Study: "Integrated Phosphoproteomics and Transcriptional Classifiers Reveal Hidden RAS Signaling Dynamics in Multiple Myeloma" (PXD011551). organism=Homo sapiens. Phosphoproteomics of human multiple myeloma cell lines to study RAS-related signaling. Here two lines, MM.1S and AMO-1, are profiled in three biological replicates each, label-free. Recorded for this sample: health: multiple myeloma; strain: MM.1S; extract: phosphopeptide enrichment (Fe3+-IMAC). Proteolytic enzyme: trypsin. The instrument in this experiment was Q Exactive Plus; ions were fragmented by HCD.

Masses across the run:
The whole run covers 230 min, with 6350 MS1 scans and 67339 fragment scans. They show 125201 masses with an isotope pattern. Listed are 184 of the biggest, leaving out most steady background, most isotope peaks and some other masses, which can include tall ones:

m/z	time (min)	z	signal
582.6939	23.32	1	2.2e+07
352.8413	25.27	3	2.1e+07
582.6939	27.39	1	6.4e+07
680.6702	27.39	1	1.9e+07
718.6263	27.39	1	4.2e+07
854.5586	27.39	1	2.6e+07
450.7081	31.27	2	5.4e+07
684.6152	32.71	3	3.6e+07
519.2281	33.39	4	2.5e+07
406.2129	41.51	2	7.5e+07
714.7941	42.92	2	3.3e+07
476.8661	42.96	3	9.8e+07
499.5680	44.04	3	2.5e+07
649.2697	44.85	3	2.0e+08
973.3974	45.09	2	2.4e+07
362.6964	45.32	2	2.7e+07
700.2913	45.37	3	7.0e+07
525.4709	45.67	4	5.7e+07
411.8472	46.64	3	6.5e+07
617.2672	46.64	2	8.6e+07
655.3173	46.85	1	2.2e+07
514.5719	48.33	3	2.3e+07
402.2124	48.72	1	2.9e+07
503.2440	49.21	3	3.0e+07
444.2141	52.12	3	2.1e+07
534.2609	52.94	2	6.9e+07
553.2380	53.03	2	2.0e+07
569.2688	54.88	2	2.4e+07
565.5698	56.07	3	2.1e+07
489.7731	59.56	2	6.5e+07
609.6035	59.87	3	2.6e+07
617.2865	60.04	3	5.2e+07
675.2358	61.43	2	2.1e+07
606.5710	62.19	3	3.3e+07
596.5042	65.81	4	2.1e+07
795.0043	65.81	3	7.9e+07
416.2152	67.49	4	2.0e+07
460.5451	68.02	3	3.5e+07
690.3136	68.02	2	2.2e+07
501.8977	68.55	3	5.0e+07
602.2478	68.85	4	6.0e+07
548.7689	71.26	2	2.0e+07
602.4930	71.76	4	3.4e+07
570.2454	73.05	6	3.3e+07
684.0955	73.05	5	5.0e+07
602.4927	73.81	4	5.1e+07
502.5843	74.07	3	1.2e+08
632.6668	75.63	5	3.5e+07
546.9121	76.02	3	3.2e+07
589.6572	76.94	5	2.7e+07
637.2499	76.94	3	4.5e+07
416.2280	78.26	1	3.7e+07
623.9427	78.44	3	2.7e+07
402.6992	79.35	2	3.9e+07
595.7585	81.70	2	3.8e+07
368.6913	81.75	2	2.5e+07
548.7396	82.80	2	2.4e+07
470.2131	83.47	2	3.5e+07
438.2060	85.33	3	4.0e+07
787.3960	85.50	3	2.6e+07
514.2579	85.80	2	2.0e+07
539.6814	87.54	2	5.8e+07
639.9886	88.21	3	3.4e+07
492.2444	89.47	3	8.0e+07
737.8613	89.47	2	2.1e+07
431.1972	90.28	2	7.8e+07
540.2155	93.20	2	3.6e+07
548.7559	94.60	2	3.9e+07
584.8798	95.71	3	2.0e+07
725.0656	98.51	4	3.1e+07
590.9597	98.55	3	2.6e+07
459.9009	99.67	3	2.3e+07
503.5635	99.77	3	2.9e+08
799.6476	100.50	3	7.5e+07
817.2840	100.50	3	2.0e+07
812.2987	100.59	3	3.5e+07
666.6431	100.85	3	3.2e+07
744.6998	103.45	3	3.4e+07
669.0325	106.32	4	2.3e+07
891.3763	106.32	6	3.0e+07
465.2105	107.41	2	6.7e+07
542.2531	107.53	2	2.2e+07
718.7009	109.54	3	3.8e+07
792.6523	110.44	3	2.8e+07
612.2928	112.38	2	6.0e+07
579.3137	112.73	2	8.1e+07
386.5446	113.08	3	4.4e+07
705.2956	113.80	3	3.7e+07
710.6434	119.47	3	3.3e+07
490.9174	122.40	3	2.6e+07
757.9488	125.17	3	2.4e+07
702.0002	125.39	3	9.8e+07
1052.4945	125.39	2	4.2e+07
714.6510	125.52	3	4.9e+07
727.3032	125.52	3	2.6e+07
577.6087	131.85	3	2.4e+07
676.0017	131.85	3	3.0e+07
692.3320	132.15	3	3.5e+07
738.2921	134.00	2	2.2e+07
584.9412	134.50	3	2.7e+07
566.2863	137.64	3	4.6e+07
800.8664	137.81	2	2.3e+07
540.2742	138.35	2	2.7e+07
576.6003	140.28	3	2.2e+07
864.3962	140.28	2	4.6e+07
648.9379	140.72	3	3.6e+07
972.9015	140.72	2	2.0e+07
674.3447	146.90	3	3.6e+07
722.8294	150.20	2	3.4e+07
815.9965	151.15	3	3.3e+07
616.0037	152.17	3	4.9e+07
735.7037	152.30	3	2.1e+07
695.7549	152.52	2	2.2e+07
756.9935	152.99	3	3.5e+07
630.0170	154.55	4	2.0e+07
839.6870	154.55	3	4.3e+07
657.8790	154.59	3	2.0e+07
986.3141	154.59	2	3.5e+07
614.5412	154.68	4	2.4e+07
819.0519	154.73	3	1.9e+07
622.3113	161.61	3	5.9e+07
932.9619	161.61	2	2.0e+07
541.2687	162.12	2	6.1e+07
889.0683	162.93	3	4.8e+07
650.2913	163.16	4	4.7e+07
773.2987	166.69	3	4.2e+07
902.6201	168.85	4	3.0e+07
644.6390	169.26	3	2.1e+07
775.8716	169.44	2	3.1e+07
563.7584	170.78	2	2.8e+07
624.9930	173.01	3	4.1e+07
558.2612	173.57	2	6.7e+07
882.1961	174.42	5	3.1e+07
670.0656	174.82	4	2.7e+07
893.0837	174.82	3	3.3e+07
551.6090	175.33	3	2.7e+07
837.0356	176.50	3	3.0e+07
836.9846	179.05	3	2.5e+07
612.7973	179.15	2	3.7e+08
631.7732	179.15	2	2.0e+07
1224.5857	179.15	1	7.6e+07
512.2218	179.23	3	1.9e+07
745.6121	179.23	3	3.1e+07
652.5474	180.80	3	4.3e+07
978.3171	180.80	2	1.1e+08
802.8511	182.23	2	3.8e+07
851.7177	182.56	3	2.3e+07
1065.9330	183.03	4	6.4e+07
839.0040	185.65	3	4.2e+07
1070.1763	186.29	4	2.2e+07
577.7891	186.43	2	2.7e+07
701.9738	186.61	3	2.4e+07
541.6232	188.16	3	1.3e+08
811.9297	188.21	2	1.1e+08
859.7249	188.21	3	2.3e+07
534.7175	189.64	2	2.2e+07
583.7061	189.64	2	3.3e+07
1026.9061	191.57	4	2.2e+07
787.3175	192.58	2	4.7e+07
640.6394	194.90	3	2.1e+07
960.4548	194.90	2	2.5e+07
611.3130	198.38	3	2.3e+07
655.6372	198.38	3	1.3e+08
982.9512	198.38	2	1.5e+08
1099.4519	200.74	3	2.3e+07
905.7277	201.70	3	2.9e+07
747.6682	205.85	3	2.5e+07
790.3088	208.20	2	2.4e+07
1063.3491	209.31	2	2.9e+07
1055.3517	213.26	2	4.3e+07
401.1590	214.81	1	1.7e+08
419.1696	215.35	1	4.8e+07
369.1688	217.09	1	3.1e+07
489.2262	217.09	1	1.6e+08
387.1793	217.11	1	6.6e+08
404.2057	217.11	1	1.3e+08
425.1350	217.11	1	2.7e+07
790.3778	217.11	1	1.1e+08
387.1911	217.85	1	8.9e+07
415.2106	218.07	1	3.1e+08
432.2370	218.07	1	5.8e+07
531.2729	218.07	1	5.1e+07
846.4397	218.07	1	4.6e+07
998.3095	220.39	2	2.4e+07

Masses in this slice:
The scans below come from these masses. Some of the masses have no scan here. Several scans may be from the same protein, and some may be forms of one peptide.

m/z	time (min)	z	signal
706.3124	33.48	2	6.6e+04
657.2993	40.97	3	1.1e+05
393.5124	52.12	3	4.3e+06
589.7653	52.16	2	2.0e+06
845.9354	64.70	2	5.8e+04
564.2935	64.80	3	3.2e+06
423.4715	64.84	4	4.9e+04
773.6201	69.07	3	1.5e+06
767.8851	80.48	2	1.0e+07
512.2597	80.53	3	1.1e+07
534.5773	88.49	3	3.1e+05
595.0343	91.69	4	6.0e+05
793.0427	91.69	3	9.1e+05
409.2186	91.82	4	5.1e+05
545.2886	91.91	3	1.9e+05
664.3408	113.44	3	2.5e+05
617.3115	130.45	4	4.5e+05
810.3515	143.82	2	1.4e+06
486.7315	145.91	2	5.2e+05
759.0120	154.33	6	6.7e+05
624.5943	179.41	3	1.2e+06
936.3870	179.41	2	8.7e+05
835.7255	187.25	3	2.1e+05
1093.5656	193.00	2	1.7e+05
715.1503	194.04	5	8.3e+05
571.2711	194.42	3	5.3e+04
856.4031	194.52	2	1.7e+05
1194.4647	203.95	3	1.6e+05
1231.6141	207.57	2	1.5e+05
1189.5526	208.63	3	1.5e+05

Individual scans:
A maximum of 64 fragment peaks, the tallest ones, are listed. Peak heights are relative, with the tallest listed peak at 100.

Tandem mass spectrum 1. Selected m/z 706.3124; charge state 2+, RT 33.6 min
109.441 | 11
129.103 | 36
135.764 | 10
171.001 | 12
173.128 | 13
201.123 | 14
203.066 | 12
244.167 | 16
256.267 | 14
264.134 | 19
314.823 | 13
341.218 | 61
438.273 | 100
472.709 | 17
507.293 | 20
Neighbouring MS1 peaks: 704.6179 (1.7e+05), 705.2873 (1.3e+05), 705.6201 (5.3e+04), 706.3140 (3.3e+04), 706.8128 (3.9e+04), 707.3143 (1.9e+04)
Interpreted peaks:
438.273 → y4
341.218 → y3
129.103 → y1-H2O
507.293 → y5-H3PO4
244.167 → y2
201.123 → b2
173.128 → a2
203.066 → internal DS
Putative peptide: LSM(ox)EDSKS(ph)PPPK
Confidence in the match: 0.85

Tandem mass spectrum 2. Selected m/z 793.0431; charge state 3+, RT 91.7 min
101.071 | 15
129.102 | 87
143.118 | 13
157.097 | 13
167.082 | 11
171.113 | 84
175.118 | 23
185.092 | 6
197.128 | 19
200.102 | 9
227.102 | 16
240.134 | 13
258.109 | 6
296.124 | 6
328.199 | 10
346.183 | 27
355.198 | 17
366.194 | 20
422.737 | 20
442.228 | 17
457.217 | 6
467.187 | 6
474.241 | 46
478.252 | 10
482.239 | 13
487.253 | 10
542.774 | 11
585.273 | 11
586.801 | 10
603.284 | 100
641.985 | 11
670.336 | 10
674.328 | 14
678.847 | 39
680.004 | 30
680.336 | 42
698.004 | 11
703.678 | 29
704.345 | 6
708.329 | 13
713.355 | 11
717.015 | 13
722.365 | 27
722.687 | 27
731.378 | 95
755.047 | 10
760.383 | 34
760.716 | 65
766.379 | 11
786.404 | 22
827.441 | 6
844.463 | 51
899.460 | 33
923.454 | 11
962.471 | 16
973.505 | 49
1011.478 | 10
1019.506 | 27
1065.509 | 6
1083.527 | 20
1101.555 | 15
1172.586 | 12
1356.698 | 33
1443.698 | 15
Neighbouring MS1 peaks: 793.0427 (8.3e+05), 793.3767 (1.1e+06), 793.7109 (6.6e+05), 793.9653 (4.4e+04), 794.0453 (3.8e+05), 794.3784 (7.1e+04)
Interpreted peaks:
603.284 → y5
731.378 → y6
171.113 → b2
760.716 → parent-H3PO4+++ 13C
844.463 → y7
973.505 → y8
474.241 → y4
678.847 → y12++
760.383 → parent-H3PO4+++
1356.698 → y12
899.460 → y16++
1019.506 → y20-H3PO4++
722.365 → y13++
346.183 → y3
175.118 → y1
786.404 → y14++
422.737 → y7++
366.194 → y6++
1083.527 → y22-H3PO4++
442.228 → internal PEKS
355.198 → internal PEK
962.471 → y18-H3PO4++
227.102 → internal PE
1101.555 → y9
101.071 → imm Q
1443.698 → y13
708.329 → b9-H3PO4
157.097 → internal SP-CO
143.118 → a2
482.239 → b7-H3PO4
1172.586 → y10
542.774 → y9-NH3++
585.273 → y5-H2O
923.454 → b11-H3PO4
167.082 → internal SP-H2O
713.355 → y6-H2O
1011.478 → y18++
586.801 → y10++
487.253 → y8++
670.336 → y12-NH3++
478.252 → y8-H2O++
200.102 → internal AQ
185.092 → internal SP
457.217 → y4-NH3
258.109 → internal QE
827.441 → y7-NH3
Putative peptide: LGAGGGS(ph)PEKSPSAQELKEQGNR
Confidence in the match: 0.99

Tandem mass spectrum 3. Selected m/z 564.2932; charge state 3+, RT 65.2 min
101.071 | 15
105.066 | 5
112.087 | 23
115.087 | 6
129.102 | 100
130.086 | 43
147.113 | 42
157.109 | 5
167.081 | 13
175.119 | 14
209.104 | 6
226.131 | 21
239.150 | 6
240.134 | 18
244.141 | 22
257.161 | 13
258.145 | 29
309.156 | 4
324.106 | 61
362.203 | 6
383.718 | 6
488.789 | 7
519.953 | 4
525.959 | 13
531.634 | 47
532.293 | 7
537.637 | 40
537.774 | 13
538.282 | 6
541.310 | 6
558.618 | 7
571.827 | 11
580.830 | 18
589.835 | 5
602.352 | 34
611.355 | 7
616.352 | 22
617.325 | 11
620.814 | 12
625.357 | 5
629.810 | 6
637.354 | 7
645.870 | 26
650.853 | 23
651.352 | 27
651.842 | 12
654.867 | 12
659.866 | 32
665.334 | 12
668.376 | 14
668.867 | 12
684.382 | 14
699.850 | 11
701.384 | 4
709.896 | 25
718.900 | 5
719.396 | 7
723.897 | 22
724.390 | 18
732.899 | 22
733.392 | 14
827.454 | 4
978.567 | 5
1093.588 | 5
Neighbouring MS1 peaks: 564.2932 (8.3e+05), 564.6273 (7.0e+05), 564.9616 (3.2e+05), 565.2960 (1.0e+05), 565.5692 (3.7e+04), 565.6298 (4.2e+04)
Interpreted peaks:
129.102 → y1-H2O
324.106 → b2
531.634 → parent-H3PO4+++
130.086 → y1-NH3
147.113 → y1
659.866 → b13-H3PO4++
258.145 → y2-NH3
112.087 → imm R-NH3
616.352 → b12-H3PO4++
723.897 → b14-H3PO4++
226.131 → b2-H3PO4
580.830 → b11-H3PO4++
101.071 → imm Q
684.382 → y13++
537.774 → b9++
257.161 → y2-H2O
665.334 → b12++
620.814 → b11-H2O++
699.850 → b13-H2O++
617.325 → y6
719.396 → y14-H3PO4++ 13C
558.618 → parent-NH3+++
488.789 → b9-H3PO4++
383.718 → b7-H3PO4++
362.203 → y3
629.810 → b11++
541.310 → internal PVSTR
718.900 → y14-H3PO4++
827.454 → y8
Putative peptide: RS(ph)PVSTRPLPSASQK
Confidence in the match: 0.95

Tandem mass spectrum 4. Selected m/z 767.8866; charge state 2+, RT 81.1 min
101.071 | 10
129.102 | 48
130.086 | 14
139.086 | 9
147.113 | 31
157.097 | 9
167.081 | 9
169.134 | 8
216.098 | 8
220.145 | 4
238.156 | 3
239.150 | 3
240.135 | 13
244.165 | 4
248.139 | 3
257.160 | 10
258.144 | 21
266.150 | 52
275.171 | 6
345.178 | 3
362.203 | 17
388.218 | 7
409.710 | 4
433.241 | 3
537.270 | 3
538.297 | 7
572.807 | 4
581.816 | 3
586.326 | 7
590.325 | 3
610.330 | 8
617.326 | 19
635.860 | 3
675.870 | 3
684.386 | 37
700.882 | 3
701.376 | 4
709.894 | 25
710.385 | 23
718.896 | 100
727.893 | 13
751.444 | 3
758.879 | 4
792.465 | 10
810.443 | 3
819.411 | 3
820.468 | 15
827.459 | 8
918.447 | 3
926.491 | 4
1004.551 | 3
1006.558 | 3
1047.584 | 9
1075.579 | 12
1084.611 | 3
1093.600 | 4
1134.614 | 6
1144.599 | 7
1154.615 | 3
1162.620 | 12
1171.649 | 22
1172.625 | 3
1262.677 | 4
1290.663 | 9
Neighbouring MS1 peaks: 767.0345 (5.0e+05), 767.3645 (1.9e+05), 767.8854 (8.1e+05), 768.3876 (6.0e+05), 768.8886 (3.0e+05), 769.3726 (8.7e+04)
Relative to scan 3, this peptide measures about 156.10 Da lighter. The peaks in common include scan 3's y1, y3, y6, y8 and y13++.
Interpreted peaks:
718.896 → parent-H3PO4++
266.150 → b3-H3PO4
129.102 → y1-H2O
684.386 → y13++
147.113 → y1
1171.649 → y11
258.144 → y2-NH3
617.326 → y6
362.203 → y3
820.468 → b8-H3PO4
130.086 → y1-NH3
1162.620 → b12-H3PO4
257.160 → y2-H2O
101.071 → imm Q
167.081 → b2-H3PO4
610.330 → b6-H3PO4
827.459 → y8
216.098 → internal SQ
538.297 → b11-H3PO4++
586.326 → y11++
275.171 → y2
758.879 → parent-H2O++
1154.615 → y11-NH3
345.178 → y3-NH3
1084.611 → y10
675.870 → y13-NH3++
810.443 → y8-NH3
1004.551 → b10-H3PO4
581.816 → b12-H3PO4++
433.241 → y4
918.447 → b8
635.860 → y12++
Putative peptide: S(ph)PVSTRPLPSASQK
Confidence in the match: 0.99

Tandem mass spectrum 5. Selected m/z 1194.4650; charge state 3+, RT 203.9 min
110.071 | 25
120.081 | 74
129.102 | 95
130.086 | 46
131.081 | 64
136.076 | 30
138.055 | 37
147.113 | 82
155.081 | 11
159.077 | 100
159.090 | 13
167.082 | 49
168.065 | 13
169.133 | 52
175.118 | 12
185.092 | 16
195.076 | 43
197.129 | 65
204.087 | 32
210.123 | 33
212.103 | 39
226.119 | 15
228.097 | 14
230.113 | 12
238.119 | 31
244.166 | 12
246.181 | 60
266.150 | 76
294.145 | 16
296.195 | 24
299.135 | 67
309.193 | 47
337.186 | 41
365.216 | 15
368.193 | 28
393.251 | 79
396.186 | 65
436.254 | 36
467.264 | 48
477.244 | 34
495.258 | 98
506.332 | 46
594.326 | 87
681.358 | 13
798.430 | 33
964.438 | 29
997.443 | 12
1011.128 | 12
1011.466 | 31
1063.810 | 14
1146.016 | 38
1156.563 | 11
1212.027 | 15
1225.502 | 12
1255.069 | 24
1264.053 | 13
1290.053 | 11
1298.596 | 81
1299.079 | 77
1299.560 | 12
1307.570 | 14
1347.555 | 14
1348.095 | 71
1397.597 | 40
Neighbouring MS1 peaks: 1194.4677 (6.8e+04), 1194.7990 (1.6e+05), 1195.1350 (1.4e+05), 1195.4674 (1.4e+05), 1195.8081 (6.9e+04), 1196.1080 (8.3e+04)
Interpreted peaks:
159.077 → b2
495.258 → b6-H3PO4
129.102 → y1-H2O
594.326 → b7-H3PO4
147.113 → y1
393.251 → y3
120.081 → imm F
299.135 → b4-H3PO4
197.129 → y3++
396.186 → b5-H3PO4
131.081 → a2
246.181 → y2
309.193 → y5-H2O++
130.086 → y1-NH3
506.332 → y4
212.103 → b3-H2O
798.430 → y6
1011.466 → y8-NH3
136.076 → imm Y
296.195 → internal PVV
681.358 → b8-H3PO4
230.113 → b3
Putative peptide: SAAS(ph)PVVSS(ph)MPERAS(ph)ES(ph)SSEEKDDYEIFVK
Confidence in the match: 0.05
Runners-up: SAAS(ph)PVVSS(ph)MPERASES(ph)S(ph)SEEKDDYEIFVK (0.05); SAAS(ph)PVVSS(ph)MPERASES(ph)SS(ph)EEKDDYEIFVK (0.05); SAAS(ph)PVVSS(ph)MPERAS(ph)ESSS(ph)EEKDDYEIFVK (0.05)
Too few site-determining ions to place the modification firmly.

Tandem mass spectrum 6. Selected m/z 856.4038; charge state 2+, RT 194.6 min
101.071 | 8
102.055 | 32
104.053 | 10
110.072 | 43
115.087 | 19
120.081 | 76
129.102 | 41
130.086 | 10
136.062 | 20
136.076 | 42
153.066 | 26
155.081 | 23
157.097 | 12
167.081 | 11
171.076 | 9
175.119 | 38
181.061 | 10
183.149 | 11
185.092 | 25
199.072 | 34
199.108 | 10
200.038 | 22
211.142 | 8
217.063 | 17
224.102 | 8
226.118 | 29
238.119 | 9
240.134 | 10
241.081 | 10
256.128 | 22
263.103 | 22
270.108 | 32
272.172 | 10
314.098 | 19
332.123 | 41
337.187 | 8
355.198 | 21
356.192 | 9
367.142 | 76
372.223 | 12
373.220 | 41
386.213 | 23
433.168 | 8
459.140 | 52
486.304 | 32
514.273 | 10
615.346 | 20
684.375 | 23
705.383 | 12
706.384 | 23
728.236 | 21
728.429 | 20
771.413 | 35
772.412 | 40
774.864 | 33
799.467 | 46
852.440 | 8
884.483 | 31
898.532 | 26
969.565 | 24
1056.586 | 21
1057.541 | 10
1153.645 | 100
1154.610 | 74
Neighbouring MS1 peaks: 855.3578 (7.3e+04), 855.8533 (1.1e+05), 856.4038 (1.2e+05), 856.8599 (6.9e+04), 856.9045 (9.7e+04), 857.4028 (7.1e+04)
Interpreted peaks:
1153.645 → y11
120.081 → imm F
799.467 → y7
373.220 → y3
332.123 → b3-H3PO4
175.119 → y1
102.055 → imm E
486.304 → y4
898.532 → y8
969.565 → y9
263.103 → b2
256.128 → internal PSA
355.198 → internal PSAV
728.429 → y6
615.346 → y5
356.192 → y3-NH3
238.119 → internal PSA-H2O
Putative peptide: FDS(ph)EPSAVALELPTR
Confidence in the match: 0.99

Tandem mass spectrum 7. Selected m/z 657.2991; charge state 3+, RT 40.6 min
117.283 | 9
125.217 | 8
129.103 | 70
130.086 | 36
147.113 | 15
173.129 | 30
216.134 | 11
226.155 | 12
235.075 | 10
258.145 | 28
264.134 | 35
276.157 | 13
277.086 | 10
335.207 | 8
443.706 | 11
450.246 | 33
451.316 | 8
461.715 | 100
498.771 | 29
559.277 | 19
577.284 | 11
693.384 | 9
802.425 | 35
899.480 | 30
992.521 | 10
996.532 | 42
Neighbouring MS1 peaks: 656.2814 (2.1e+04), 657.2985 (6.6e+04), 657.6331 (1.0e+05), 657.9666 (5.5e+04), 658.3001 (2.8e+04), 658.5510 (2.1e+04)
Against scan 1, this peptide measures about 558.27 Da heavier. Shifted by that mass: scan 1's y2 to 802.425 (y7 here), y3 to 899.480 (y8 here), y4 to 996.532 (y9 here).
Interpreted peaks:
129.103 → y1-H2O
996.532 → y9
130.086 → y1-NH3
802.425 → y7
450.246 → y8++
899.480 → y8
173.129 → a2
498.771 → y9++
258.145 → y2-H2O
559.277 → y5-H2O
147.113 → y1
276.157 → y2
226.155 → internal PK
216.134 → internal SK
577.284 → y5
277.086 → internal M(ox)E
235.075 → internal SM(ox)
Putative peptide: LSM(ox)EDSKS(ph)PPPKATEEK
Confidence in the match: 0.50
Runners-up: LSM(ox)EDS(ph)KSPPPKATEEK (0.20); LS(ph)M(ox)EDSKSPPPKATEEK (0.20)
Too few site-determining ions to place the modification firmly.

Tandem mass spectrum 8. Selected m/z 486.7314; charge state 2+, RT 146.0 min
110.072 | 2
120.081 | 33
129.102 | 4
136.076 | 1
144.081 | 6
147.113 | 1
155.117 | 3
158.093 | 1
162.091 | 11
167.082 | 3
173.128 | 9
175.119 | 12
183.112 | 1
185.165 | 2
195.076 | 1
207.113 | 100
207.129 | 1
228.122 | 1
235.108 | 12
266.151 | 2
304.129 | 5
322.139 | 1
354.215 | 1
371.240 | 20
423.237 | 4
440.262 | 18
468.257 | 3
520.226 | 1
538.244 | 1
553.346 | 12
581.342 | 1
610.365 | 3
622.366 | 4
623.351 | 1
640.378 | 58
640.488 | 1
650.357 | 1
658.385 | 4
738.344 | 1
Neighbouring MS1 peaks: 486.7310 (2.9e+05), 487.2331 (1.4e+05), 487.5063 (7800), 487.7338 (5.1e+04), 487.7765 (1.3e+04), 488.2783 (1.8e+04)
Interpreted peaks:
207.113 → a2
640.378 → y6-H3PO4
120.081 → imm F
371.240 → y3
440.262 → y4-H3PO4
235.108 → b2
175.119 → y1
553.346 → y5-H3PO4
304.129 → b3-H2O
520.226 → y4-H2O
354.215 → y3-NH3
158.093 → y1-NH3
322.139 → b3
Putative peptide: SFSIS(ph)PVR
Confidence in the match: 0.99

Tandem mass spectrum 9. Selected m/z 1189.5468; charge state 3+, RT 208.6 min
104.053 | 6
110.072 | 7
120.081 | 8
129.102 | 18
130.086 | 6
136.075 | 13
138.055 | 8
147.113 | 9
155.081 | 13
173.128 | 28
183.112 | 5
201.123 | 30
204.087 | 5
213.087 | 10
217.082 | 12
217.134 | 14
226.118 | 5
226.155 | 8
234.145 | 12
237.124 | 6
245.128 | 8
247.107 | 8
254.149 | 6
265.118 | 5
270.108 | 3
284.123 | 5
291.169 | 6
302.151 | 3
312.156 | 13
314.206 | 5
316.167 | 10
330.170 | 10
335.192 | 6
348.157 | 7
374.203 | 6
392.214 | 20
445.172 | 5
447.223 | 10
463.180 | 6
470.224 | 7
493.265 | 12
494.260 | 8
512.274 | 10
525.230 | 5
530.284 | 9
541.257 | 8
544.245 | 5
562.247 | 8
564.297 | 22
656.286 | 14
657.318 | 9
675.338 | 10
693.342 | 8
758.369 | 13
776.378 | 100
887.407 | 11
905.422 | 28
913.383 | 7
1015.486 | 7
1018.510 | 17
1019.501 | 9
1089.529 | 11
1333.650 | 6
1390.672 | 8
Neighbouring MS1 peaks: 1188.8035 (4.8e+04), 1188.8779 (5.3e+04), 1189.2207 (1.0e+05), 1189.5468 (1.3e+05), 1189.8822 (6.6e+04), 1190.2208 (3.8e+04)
Interpreted peaks:
776.378 → y8
201.123 → b2
905.422 → y9
173.128 → a2
564.297 → y6
392.214 → y4
129.102 → y1-H2O
1018.510 → y10
217.134 → internal PF-CO
155.081 → internal PG
758.369 → y8-H2O
136.075 → imm Y
493.265 → y5
217.082 → internal DT
234.145 → y2
887.407 → y9-H2O
1089.529 → y11
512.274 → b5-H2O
675.338 → b6-H2O
213.087 → internal PD
316.167 → internal PFA
147.113 → y1
530.284 → b5
693.342 → b6
245.128 → internal PF
247.107 → internal TY-H2O
120.081 → imm F
1390.672 → y14
1333.650 → y13
254.149 → internal PGV
130.086 → y1-NH3
374.203 → y4-H2O
237.124 → internal TY-CO
335.192 → y3
284.123 → internal PDA
314.206 → b3
265.118 → internal TY
183.112 → b2-H2O
302.151 → internal GPF
Putative peptide: TVLDTYPGVS(ph)EADAGETLSSTGPFALEPDATGTSK as its M+2 isotope
Confidence in the match: 0.35
Runners-up: TVLDTYPGVSEADAGETLS(ph)STGPFALEPDATGTSK as its M+2 isotope (0.20); TVLDTYPGVSEADAGETLSS(ph)TGPFALEPDATGTSK as its M+2 isotope (0.15); TVLDTYPGVSEADAGET(ph)LSSTGPFALEPDATGTSK as its M+2 isotope (0.10)
Too few site-determining ions to place the modification firmly.

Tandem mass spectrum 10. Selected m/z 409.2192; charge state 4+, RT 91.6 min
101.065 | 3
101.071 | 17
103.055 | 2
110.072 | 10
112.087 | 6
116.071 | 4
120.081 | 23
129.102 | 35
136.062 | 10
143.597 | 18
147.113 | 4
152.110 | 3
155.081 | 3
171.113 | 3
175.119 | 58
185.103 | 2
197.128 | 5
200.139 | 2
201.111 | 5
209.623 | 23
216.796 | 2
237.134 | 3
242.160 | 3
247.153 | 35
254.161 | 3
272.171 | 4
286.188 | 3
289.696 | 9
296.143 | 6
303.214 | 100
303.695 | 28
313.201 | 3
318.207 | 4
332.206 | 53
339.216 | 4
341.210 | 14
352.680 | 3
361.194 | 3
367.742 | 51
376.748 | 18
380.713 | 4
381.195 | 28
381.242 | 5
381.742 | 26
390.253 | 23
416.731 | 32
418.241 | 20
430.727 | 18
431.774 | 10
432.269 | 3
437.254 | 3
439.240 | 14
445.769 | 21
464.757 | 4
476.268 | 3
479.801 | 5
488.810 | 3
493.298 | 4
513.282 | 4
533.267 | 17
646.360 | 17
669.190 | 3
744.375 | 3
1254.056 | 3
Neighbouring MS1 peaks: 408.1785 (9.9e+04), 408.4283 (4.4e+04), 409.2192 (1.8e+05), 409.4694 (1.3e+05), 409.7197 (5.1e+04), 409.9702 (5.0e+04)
Interpreted peaks:
303.214 → y2
175.119 → y1
332.206 → b6-H3PO4++
247.153 → b4-H3PO4++
381.195 → b6++
303.695 → b5-H3PO4++
381.742 → b7-H3PO4++
209.623 → y3++
445.769 → b8-H3PO4++
418.241 → y3
143.597 → y2-NH3++
430.727 → b7++
533.267 → y4
101.071 → imm Q
646.360 → y5
112.087 → imm R-NH3
296.143 → b4++
201.111 → y3-NH3++
493.298 → b4-H3PO4
513.282 → y9-H2O++
254.161 → internal RP
152.110 → y2++
286.188 → y2-NH3
171.113 → internal LG
352.680 → b5++
Putative peptide: RRPT(ph)LGVQLDDKR
Confidence in the match: 0.99

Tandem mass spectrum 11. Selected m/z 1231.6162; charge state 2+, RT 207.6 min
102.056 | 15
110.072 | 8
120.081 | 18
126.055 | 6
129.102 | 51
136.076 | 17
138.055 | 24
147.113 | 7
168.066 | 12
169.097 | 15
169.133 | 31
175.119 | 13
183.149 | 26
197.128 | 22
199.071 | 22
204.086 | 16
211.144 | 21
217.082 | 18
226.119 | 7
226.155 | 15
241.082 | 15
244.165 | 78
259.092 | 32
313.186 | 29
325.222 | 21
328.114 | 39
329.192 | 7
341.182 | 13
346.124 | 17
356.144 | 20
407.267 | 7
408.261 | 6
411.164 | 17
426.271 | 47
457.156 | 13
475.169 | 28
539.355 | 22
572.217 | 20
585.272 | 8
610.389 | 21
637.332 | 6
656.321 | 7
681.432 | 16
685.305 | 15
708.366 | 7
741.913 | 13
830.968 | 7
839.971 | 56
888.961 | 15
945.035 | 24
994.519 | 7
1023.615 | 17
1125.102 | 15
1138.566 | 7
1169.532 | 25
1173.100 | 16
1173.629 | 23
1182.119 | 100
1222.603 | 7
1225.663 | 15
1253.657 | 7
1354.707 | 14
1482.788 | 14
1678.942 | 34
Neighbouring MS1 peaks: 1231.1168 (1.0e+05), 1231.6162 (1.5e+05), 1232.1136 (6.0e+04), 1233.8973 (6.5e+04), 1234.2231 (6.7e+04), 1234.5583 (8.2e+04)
Interpreted peaks:
1182.119 → parent-H3PO4++
244.165 → y2
839.971 → y16-H3PO4++
129.102 → y1-H2O
426.271 → y4-H3PO4
328.114 → b3-H2O
1678.942 → y16-H3PO4
259.092 → internal EE
169.133 → internal PV-CO
313.186 → y3-H3PO4
475.169 → b4
183.149 → internal PL-CO
945.035 → y18-H3PO4++
197.128 → internal PV
199.071 → b2-H2O
539.355 → y5-H3PO4
211.144 → internal PL
325.222 → internal PVK
610.389 → y6-H3PO4
356.144 → internal EEP
572.217 → b5
217.082 → b2
1023.615 → y10-H3PO4
411.164 → y3
346.124 → b3
681.432 → y7-H3PO4
888.961 → y16++
241.082 → internal EE-H2O
226.155 → y2-H2O
102.056 → imm E
685.305 → b6
457.156 → b4-H2O
741.913 → y14-H3PO4++
147.113 → y1
407.267 → internal PLPV
1222.603 → parent-NH3++
656.321 → internal PVKESD
708.366 → y6
1138.566 → b10
637.332 → y5
Putative peptide: DTEEPLPVKESDQTLAALLS(ph)PK as its M+1 isotope
Confidence in the match: 0.99

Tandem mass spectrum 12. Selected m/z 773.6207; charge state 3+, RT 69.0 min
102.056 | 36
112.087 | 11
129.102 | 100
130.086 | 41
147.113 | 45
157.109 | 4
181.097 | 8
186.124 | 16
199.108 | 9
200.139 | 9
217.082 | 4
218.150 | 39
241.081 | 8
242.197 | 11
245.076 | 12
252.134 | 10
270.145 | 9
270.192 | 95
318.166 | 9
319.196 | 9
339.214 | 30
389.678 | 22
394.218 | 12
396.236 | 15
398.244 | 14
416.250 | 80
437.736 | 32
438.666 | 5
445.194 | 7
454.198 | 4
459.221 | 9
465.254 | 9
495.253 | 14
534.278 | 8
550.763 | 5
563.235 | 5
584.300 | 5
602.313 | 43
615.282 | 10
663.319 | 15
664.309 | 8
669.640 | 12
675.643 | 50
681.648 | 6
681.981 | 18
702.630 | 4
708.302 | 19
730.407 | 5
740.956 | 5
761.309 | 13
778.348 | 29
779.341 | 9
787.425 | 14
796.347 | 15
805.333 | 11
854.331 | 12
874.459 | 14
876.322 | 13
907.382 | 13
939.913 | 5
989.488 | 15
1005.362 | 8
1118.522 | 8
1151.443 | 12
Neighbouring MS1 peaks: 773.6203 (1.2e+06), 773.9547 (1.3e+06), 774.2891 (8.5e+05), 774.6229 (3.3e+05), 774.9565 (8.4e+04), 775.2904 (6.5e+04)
Interpreted peaks: -
Putative peptide: none found

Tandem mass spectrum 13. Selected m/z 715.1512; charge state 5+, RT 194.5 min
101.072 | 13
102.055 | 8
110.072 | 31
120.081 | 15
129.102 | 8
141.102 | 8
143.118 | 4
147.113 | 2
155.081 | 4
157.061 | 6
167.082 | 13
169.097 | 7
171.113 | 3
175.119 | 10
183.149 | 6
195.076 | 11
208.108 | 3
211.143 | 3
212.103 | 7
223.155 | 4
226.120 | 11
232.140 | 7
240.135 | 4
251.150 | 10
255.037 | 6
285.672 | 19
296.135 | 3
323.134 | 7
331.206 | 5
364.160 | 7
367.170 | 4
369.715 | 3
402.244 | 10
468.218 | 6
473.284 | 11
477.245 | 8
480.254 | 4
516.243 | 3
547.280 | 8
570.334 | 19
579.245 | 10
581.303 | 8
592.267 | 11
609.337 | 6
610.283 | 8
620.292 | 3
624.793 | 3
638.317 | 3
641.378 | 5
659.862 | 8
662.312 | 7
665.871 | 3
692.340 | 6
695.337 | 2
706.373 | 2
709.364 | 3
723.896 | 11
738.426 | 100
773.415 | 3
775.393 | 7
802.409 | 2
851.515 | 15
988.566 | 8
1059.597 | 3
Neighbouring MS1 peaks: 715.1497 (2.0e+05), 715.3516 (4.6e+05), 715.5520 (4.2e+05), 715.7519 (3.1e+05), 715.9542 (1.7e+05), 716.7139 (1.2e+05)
Interpreted peaks:
738.426 → y8
110.072 → imm H
570.334 → y6
285.672 → y6++
851.515 → y9
101.072 → imm Q
473.284 → y5
723.896 → y15++
226.120 → internal PQ
402.244 → y4
251.150 → internal HL
175.119 → y1
610.283 → b6-H3PO4
141.102 → internal PA-CO
659.862 → y14++
102.055 → imm E
988.566 → y10
169.097 → internal PA
232.140 → y2
609.337 → y13++
157.061 → b2-H3PO4
255.037 → b2
183.149 → internal PL-CO
331.206 → y3
641.378 → y7
143.118 → internal AV-CO
240.135 → internal APA
367.170 → internal ASAH
223.155 → internal HL-CO
369.715 → y8++
296.135 → internal SAH
171.113 → internal AV
1059.597 → y11
773.415 → y16++
211.143 → internal PL
Putative peptide: SS(ph)PQLDPLRKS(ph)PTMEQAVQTASAHLPAPAAVGR
Confidence in the match: 0.60
Runners-up: S(ph)SPQLDPLRKS(ph)PTMEQAVQTASAHLPAPAAVGR (0.25); SS(ph)PQLDPLRKSPT(ph)MEQAVQTASAHLPAPAAVGR (0.10)
Too few site-determining ions to place the modification firmly.

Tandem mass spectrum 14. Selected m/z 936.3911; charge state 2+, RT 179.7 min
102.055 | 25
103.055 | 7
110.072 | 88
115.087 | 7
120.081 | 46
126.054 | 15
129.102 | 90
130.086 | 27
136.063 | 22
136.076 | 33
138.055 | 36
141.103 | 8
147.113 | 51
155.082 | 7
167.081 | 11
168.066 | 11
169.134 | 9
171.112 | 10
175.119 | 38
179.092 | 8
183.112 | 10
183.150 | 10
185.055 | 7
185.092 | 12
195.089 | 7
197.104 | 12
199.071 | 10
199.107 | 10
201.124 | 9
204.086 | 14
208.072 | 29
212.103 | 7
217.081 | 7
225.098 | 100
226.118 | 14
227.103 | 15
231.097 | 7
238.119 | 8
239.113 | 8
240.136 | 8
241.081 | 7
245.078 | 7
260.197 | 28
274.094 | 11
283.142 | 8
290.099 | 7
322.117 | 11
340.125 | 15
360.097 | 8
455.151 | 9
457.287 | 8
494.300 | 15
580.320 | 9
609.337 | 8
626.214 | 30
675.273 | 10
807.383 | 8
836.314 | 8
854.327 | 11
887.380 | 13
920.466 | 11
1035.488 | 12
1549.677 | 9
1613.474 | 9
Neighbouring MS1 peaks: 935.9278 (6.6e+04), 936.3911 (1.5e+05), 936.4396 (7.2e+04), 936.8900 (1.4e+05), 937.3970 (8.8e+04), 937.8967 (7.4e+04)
Interpreted peaks:
225.098 → b2
129.102 → y1-H2O
110.072 → imm H
147.113 → y1
120.081 → imm F
626.214 → b6
260.197 → y2
130.086 → y1-NH3
102.055 → imm E
340.125 → b3
494.300 → y4
197.104 → a2
854.327 → b8
322.117 → b3-H2O
920.466 → y8-H3PO4
455.151 → b4
807.383 → y7-H3PO4
836.314 → b8-H2O
Putative peptide: SHDDGNIDLES(ph)DSFLK
Confidence in the match: 0.98

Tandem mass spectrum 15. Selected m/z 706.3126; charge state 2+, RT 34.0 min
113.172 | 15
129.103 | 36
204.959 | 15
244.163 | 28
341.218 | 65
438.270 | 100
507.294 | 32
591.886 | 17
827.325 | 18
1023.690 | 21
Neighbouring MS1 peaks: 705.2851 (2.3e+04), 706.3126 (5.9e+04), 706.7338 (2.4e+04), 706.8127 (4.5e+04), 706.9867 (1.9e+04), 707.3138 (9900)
The same precursor as scan 1 and at about the same time. The peaks in common include scan 1's y2, y3 and y4.
Interpreted peaks:
438.270 → y4
341.218 → y3
129.103 → y1-H2O
507.294 → y5-H3PO4
244.163 → y2
Putative peptide: LSM(ox)EDSKS(ph)PPPK
Confidence in the match: 0.85

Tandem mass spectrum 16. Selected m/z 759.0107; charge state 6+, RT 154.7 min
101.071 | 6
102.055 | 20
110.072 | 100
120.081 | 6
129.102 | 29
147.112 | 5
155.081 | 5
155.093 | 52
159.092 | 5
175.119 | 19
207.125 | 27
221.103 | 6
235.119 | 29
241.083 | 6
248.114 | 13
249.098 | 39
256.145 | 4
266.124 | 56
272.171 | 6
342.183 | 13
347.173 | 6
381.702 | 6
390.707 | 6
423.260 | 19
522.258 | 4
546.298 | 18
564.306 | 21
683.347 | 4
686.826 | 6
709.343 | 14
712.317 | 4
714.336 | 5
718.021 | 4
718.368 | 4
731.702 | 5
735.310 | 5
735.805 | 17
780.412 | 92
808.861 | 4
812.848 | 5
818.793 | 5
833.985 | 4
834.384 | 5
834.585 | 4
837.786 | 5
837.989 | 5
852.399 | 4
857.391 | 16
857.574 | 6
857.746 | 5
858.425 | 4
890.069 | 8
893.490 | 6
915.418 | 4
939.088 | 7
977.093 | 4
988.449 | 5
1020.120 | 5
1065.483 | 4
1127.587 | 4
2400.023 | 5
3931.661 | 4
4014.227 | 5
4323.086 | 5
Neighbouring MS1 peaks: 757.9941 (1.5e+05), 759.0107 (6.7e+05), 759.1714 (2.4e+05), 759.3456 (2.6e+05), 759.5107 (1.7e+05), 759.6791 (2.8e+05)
Interpreted peaks:
110.072 → imm H
780.412 → y7
266.124 → b2
249.098 → b2-NH3
235.119 → internal PH
207.125 → internal PH-CO
564.306 → y10++
102.055 → imm E
175.119 → y1
546.298 → y5
342.183 → y6++
248.114 → b2-H2O
381.702 → y7-H2O++
101.071 → imm Q
390.707 → y7++
893.490 → y8
159.092 → imm W
915.418 → y16++
1127.587 → y10
683.347 → y6
Putative peptide: HQPWQS(ph)PERPLSRLS(ph)PERSSDSESNENEPHLPHGVSQR as its M+2 isotope
Confidence in the match: 0.25
Runners-up: HQPWQS(ph)PERPLSRLSPERSSDS(ph)ESNENEPHLPHGVSQR as its M+2 isotope (0.05); HQPWQS(ph)PERPLS(ph)RLSPERSSDSESNENEPHLPHGVSQR as its M+2 isotope (0.05); HQPWQS(ph)PERPLSRLSPERSS(ph)DSESNENEPHLPHGVSQR as its M+2 isotope (0.05)
Too few site-determining ions to place the modification firmly.

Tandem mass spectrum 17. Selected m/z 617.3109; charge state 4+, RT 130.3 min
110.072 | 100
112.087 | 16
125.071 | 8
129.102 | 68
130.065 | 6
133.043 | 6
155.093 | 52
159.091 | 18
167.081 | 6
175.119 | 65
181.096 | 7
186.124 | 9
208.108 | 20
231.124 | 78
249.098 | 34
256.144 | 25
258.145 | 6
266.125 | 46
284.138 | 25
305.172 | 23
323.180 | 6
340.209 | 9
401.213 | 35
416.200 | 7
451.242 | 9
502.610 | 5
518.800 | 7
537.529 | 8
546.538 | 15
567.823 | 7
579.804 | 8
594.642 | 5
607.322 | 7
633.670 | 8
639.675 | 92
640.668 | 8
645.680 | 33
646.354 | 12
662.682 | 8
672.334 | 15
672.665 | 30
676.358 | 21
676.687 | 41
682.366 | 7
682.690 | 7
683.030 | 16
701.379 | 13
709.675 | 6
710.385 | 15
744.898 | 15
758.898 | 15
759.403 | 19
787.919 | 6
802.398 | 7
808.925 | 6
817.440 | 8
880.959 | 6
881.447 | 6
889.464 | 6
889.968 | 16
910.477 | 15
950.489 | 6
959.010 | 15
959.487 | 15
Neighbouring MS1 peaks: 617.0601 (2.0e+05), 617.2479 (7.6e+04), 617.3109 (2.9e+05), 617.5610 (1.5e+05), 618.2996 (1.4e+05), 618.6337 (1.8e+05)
Interpreted peaks:
110.072 → imm H
175.119 → y1
401.213 → y3
672.665 → y16+++ 13C
305.172 → b3-H2O
759.403 → y12++ 13C
159.091 → imm W
112.087 → imm R-NH3
672.334 → y16+++
959.487 → y15++
959.010 → y16-H3PO4++
910.477 → y15-H3PO4++
758.898 → y12++
186.124 → b2
451.242 → b4
817.440 → y14-H3PO4++
518.800 → y9-H3PO4++
802.398 → y13++
323.180 → b3
Putative peptide: GKHQPWQSPERPLSRLS(ph)PER as its M+1 isotope
Confidence in the match: 0.80
Runners-up: GKHQPWQSPERPLS(ph)RLSPER as its M+1 isotope (0.10); GKHQPWQS(ph)PERPLSRLSPER as its M+1 isotope (0.05)
Too few site-determining ions to place the modification firmly.

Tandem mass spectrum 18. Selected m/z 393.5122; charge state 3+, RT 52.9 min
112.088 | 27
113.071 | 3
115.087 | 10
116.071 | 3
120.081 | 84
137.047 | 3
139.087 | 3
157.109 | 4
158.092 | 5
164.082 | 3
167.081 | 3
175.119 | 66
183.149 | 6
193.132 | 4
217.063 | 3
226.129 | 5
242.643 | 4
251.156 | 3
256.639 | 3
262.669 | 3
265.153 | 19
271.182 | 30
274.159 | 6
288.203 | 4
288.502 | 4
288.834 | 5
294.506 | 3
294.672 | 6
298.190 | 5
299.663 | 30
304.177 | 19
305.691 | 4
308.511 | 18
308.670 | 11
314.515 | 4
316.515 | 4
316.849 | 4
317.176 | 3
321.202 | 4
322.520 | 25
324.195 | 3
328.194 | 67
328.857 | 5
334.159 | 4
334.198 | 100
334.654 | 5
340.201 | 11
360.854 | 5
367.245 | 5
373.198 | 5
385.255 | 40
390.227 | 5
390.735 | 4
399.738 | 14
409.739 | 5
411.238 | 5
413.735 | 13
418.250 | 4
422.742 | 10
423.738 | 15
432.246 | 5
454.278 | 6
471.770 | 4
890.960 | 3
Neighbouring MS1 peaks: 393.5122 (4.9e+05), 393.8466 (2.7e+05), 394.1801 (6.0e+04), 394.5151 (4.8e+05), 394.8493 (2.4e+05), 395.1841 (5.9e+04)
Interpreted peaks:
120.081 → imm F
175.119 → y1
385.255 → y3
112.088 → imm R-NH3
265.153 → b4-H3PO4++
304.177 → b2
454.278 → y4-H3PO4
360.854 → parent-H3PO4+++
158.092 → y1-NH3
373.198 → b3-H3PO4
367.245 → y3-H2O
193.132 → y3++
157.109 → y1-H2O
288.203 → y2
305.691 → y5-H3PO4++
Putative peptide: RFS(ph)RS(ph)PIR
Confidence in the match: 0.99

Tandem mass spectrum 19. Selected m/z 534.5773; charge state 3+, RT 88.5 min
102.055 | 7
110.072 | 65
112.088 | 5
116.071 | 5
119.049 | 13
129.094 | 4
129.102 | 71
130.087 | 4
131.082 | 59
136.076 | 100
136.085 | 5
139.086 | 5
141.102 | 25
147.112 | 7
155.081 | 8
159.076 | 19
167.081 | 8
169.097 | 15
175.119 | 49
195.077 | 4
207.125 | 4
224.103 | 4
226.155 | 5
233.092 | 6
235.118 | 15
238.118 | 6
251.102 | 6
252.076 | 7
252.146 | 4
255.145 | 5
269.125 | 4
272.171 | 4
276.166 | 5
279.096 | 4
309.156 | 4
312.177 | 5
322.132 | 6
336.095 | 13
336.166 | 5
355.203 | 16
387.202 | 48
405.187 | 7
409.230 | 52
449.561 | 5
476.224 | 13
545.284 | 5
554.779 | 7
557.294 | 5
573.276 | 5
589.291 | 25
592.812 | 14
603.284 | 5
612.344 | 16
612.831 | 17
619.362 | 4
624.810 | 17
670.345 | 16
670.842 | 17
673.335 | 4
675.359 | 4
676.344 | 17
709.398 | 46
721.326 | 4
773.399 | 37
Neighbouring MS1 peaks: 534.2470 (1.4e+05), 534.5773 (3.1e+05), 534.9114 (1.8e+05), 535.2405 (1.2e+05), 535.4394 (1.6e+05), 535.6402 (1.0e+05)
Interpreted peaks:
110.072 → imm H
131.082 → a2
175.119 → y1
387.202 → y7++
709.398 → y7-CH4SO
773.399 → y7
589.291 → y11-H3PO4++
159.076 → b2
676.344 → y6
624.810 → y12-H3PO4++
355.203 → y7-CH4SO++
612.344 → y6-CH4SO
336.095 → internal PAS(ph)
554.779 → y10++
238.118 → b3-H2O
336.166 → internal PTH
573.276 → b12-H3PO4++
112.088 → imm R-NH3
255.145 → y2-NH3
272.171 → y2
309.156 → b4-H2O
673.335 → y13-H3PO4++
Putative peptide: SAPAS(ph)PTHPGLM(ox)SPR
Confidence in the match: 0.95

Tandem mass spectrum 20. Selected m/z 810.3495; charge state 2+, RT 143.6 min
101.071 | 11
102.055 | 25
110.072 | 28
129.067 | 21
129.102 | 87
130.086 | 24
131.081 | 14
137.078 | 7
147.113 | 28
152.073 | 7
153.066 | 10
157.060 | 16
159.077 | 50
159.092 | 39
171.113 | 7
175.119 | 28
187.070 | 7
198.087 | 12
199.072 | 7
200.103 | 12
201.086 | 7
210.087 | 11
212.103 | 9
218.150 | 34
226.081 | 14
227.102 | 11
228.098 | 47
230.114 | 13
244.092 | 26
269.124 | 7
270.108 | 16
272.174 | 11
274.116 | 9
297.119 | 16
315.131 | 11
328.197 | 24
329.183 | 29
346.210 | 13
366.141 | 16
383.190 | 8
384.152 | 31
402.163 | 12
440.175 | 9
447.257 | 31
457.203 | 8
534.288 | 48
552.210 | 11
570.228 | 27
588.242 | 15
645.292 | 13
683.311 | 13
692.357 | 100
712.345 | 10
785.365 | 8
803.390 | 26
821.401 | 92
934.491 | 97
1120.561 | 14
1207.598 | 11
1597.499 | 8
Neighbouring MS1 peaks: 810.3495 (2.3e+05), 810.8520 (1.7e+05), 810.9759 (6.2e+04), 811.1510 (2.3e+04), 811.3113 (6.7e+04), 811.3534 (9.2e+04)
Interpreted peaks:
692.357 → y7
934.491 → y9
821.401 → y8
129.102 → y1-H2O
159.077 → b2
534.288 → y5
228.098 → b3-H3PO4
159.092 → imm W
218.150 → y2
447.257 → y4
329.183 → y3-NH3
147.113 → y1
803.390 → y8-H2O
102.055 → imm E
328.197 → y3-H2O
130.086 → y1-NH3
588.242 → b6-H3PO4
1120.561 → y10
131.081 → a2
230.114 → internal TQ
346.210 → y3
402.163 → b5-H3PO4
200.103 → internal QA
1207.598 → y11
101.071 → imm Q
315.131 → b4-H3PO4
212.103 → internal TQ-H2O
187.070 → internal EG
Putative peptide: SAS(ph)SSWLEGTSTQAK
Confidence in the match: 0.70
Runners-up: SASS(ph)SWLEGTSTQAK (0.25)
Too few site-determining ions to place the modification firmly.

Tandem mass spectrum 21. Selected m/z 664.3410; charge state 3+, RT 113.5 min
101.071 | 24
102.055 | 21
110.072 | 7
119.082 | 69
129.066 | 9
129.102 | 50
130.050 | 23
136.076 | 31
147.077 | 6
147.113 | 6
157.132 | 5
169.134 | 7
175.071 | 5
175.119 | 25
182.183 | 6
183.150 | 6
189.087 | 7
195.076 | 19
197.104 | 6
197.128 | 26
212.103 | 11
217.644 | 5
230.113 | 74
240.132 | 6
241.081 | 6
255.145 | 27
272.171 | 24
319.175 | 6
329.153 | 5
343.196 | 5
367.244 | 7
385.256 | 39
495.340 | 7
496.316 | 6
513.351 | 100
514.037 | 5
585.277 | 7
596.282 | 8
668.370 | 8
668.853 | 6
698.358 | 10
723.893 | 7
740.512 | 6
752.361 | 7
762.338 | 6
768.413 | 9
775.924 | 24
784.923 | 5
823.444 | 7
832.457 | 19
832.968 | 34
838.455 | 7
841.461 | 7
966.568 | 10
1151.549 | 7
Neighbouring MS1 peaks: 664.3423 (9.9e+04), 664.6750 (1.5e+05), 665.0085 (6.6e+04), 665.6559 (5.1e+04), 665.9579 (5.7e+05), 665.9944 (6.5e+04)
Interpreted peaks:
513.351 → y4
230.113 → b2
129.102 → y1-H2O
101.071 → imm Q
775.924 → y14-H3PO4++
832.457 → y15-H3PO4++
212.103 → b2-H2O
966.568 → y8
668.370 → y12-H3PO4++
367.244 → internal PLR
495.340 → y4-H2O
147.113 → y1
496.316 → y4-NH3
343.196 → b3
Putative peptide: TQLSQGRSS(ph)PQLDPLRK
Confidence in the match: 0.60
Runners-up: TQLSQGRS(ph)SPQLDPLRK (0.20); TQLS(ph)QGRSSPQLDPLRK (0.10)
Too few site-determining ions to place the modification firmly.

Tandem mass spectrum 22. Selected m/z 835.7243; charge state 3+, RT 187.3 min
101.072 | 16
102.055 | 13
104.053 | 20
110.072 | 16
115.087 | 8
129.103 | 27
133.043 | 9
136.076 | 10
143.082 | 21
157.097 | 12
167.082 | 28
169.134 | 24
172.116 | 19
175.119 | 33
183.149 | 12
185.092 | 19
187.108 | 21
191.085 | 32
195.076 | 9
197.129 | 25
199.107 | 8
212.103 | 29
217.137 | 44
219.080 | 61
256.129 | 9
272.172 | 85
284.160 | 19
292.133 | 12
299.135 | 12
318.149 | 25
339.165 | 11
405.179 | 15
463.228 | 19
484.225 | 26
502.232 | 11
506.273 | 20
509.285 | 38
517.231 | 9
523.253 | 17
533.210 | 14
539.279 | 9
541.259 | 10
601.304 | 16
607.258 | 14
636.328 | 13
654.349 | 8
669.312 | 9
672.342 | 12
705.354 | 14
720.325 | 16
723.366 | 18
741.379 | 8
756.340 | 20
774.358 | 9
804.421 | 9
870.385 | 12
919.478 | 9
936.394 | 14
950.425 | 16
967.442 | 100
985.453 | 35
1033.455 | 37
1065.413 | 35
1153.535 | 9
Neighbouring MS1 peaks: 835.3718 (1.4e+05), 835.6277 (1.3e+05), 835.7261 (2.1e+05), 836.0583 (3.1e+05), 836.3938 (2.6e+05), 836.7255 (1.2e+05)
Interpreted peaks:
967.442 → y9-H3PO4
272.172 → y2
219.080 → b2
509.285 → y5-H3PO4
1065.413 → y9
175.119 → y1
191.085 → a2
212.103 → internal PN
167.082 → internal SP-H2O
484.225 → b5-H2O
197.129 → internal PV
318.149 → b3
169.134 → internal PV-CO
187.108 → internal VS
104.053 → imm M
756.340 → y7-H3PO4
284.160 → internal VSP
185.092 → internal SP
601.304 → b6
405.179 → b4
533.210 → y9++
607.258 → y5
299.135 → internal PNS
157.097 → internal SP-CO
870.385 → y8-H3PO4
502.232 → b5
541.259 → internal PSPTGT
133.043 → imm C(cam)
1153.535 → y11-H3PO4
669.312 → y6-H3PO4
256.129 → internal PTG
199.107 → internal PT
Putative peptide: SMVSPVPSPTGTISVPNSC(cam)PAS(ph)PR
Confidence in the match: 0.99

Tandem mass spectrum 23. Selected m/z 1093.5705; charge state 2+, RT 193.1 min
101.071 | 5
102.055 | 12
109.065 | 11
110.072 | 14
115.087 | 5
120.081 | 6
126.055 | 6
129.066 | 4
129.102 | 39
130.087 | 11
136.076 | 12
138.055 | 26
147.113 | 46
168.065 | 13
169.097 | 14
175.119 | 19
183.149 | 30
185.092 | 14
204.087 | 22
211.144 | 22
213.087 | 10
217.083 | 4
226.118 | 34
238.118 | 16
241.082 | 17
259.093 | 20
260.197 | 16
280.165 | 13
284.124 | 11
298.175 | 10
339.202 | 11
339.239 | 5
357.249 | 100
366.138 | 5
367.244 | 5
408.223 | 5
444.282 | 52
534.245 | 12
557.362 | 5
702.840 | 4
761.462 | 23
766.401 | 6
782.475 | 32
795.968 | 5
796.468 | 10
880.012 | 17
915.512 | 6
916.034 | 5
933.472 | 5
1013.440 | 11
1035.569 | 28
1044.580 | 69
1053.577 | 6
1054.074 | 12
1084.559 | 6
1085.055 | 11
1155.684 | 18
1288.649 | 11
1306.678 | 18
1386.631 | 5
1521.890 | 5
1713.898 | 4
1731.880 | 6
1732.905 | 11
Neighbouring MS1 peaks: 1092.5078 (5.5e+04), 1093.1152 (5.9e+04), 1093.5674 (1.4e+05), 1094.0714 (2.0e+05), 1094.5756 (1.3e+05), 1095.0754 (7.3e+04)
Interpreted peaks:
357.249 → y3
1044.580 → parent-H3PO4++
444.282 → y4
147.113 → y1
129.102 → y1-H2O
226.118 → internal PQ
782.475 → y7
183.149 → internal PL-CO
761.462 → y13++
211.144 → internal PL
259.093 → b2
1306.678 → b12-H3PO4
1155.684 → y10
880.012 → y16-H3PO4++
241.082 → b2-H2O
260.197 → y2
185.092 → internal SP
169.097 → internal AP
280.165 → internal ISP-H2O
136.076 → imm Y
102.055 → a1
534.245 → internal S(ph)PLR
1013.440 → b9-H2O
339.202 → internal PQI
1085.055 → parent-NH3++
130.087 → y1-NH3
298.175 → internal ISP
766.401 → b14-H3PO4++
1084.559 → parent-H2O++
339.239 → y3-H2O
795.968 → y14-H3PO4++
557.362 → y5
1386.631 → b12-H2O
101.071 → imm Q
933.472 → b9-H3PO4
367.244 → internal PLR
702.840 → b12++
Putative peptide: EEAPAS(ph)PLRPLYPQISPLK
Confidence in the match: 0.99

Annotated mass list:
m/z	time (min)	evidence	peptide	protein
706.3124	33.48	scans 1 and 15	LSM(ox)EDSKS(ph)PPPK	RPRD1B
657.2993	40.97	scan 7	LSM(ox)EDSKS(ph)PPPKATEEK (site uncertain)	RPRD1B
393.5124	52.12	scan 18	RFS(ph)RS(ph)PIR	SON
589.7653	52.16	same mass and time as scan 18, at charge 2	RFS(ph)RS(ph)PIR	SON
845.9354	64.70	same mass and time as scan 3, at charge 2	RS(ph)PVSTRPLPSASQK	LSM14A
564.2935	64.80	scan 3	RS(ph)PVSTRPLPSASQK	LSM14A
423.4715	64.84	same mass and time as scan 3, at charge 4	RS(ph)PVSTRPLPSASQK	LSM14A
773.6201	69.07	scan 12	no label	-
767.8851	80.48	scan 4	S(ph)PVSTRPLPSASQK	LSM14A
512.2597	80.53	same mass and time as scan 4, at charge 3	S(ph)PVSTRPLPSASQK	LSM14A
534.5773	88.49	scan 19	SAPAS(ph)PTHPGLM(ox)SPR	FOXK1
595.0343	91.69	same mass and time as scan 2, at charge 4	LGAGGGS(ph)PEKSPSAQELKEQGNR	STUB1
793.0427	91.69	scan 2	LGAGGGS(ph)PEKSPSAQELKEQGNR	STUB1
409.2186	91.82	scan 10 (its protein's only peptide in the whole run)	RRPT(ph)LGVQLDDKR	THOC5 (rests on one peptide)
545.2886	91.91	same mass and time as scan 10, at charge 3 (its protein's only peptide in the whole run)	RRPT(ph)LGVQLDDKR	THOC5 (rests on one peptide)
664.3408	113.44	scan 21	TQLSQGRSS(ph)PQLDPLRK (site uncertain)	LSM14A
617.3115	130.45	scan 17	GKHQPWQSPERPLSRLS(ph)PER as its M+1 isotope (site uncertain)	ELAC2
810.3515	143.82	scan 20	SAS(ph)SSWLEGTSTQAK (site uncertain)	PPP1R12C
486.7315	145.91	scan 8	SFSIS(ph)PVR	SON
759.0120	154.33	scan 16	HQPWQS(ph)PERPLSRLS(ph)PERSSDSESNENEPHLPHGVSQR as its M+2 isotope (only a guess)	ELAC2, if the peptide is right
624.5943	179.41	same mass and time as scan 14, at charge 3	SHDDGNIDLES(ph)DSFLK	SON
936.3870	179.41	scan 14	SHDDGNIDLES(ph)DSFLK	SON
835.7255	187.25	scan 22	SMVSPVPSPTGTISVPNSC(cam)PAS(ph)PR	FOXK1
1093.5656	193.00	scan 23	EEAPAS(ph)PLRPLYPQISPLK	FOXK1
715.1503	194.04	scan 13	SS(ph)PQLDPLRKS(ph)PTMEQAVQTASAHLPAPAAVGR (site uncertain)	LSM14A
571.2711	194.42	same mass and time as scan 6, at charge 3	FDS(ph)EPSAVALELPTR	SON
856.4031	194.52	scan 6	FDS(ph)EPSAVALELPTR	SON
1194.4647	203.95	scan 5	SAAS(ph)PVVSS(ph)MPERAS(ph)ES(ph)SSEEKDDYEIFVK (only a guess)	SON, if the peptide is right
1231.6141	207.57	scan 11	DTEEPLPVKESDQTLAALLS(ph)PK as its M+1 isotope	SON
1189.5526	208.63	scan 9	TVLDTYPGVS(ph)EADAGETLSSTGPFALEPDATGTSK as its M+2 isotope (site uncertain)	SON

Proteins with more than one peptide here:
- Scans 1, 7 and 15: 2 peptides of Regulation of nuclear pre-mRNA domain-containing protein 1B (RPRD1B, Q9NQG5). These scans cover residues 127-143 of its 326 residues.
- Scans 3, 4, 13 and 21: 4 peptides of Protein LSM14 homolog A (LSM14A, Q8ND56). These scans cover residues 175-229 of its 463 residues.
- Scans 6, 8, 9, 11, 14 and 18: 6 peptides of Protein SON (SON, P18583). These scans cover residues 142-172, 1576-1610, 1678-1699, 2009-2016 and 2027-2034 of its 2426 residues. Scan 5 may belong here too.
- Scans 19, 22 and 23: 3 peptides of Forkhead box protein K1 (FOXK1, P85037). These scans cover residues 208-226, 236-259 and 416-430 of its 733 residues.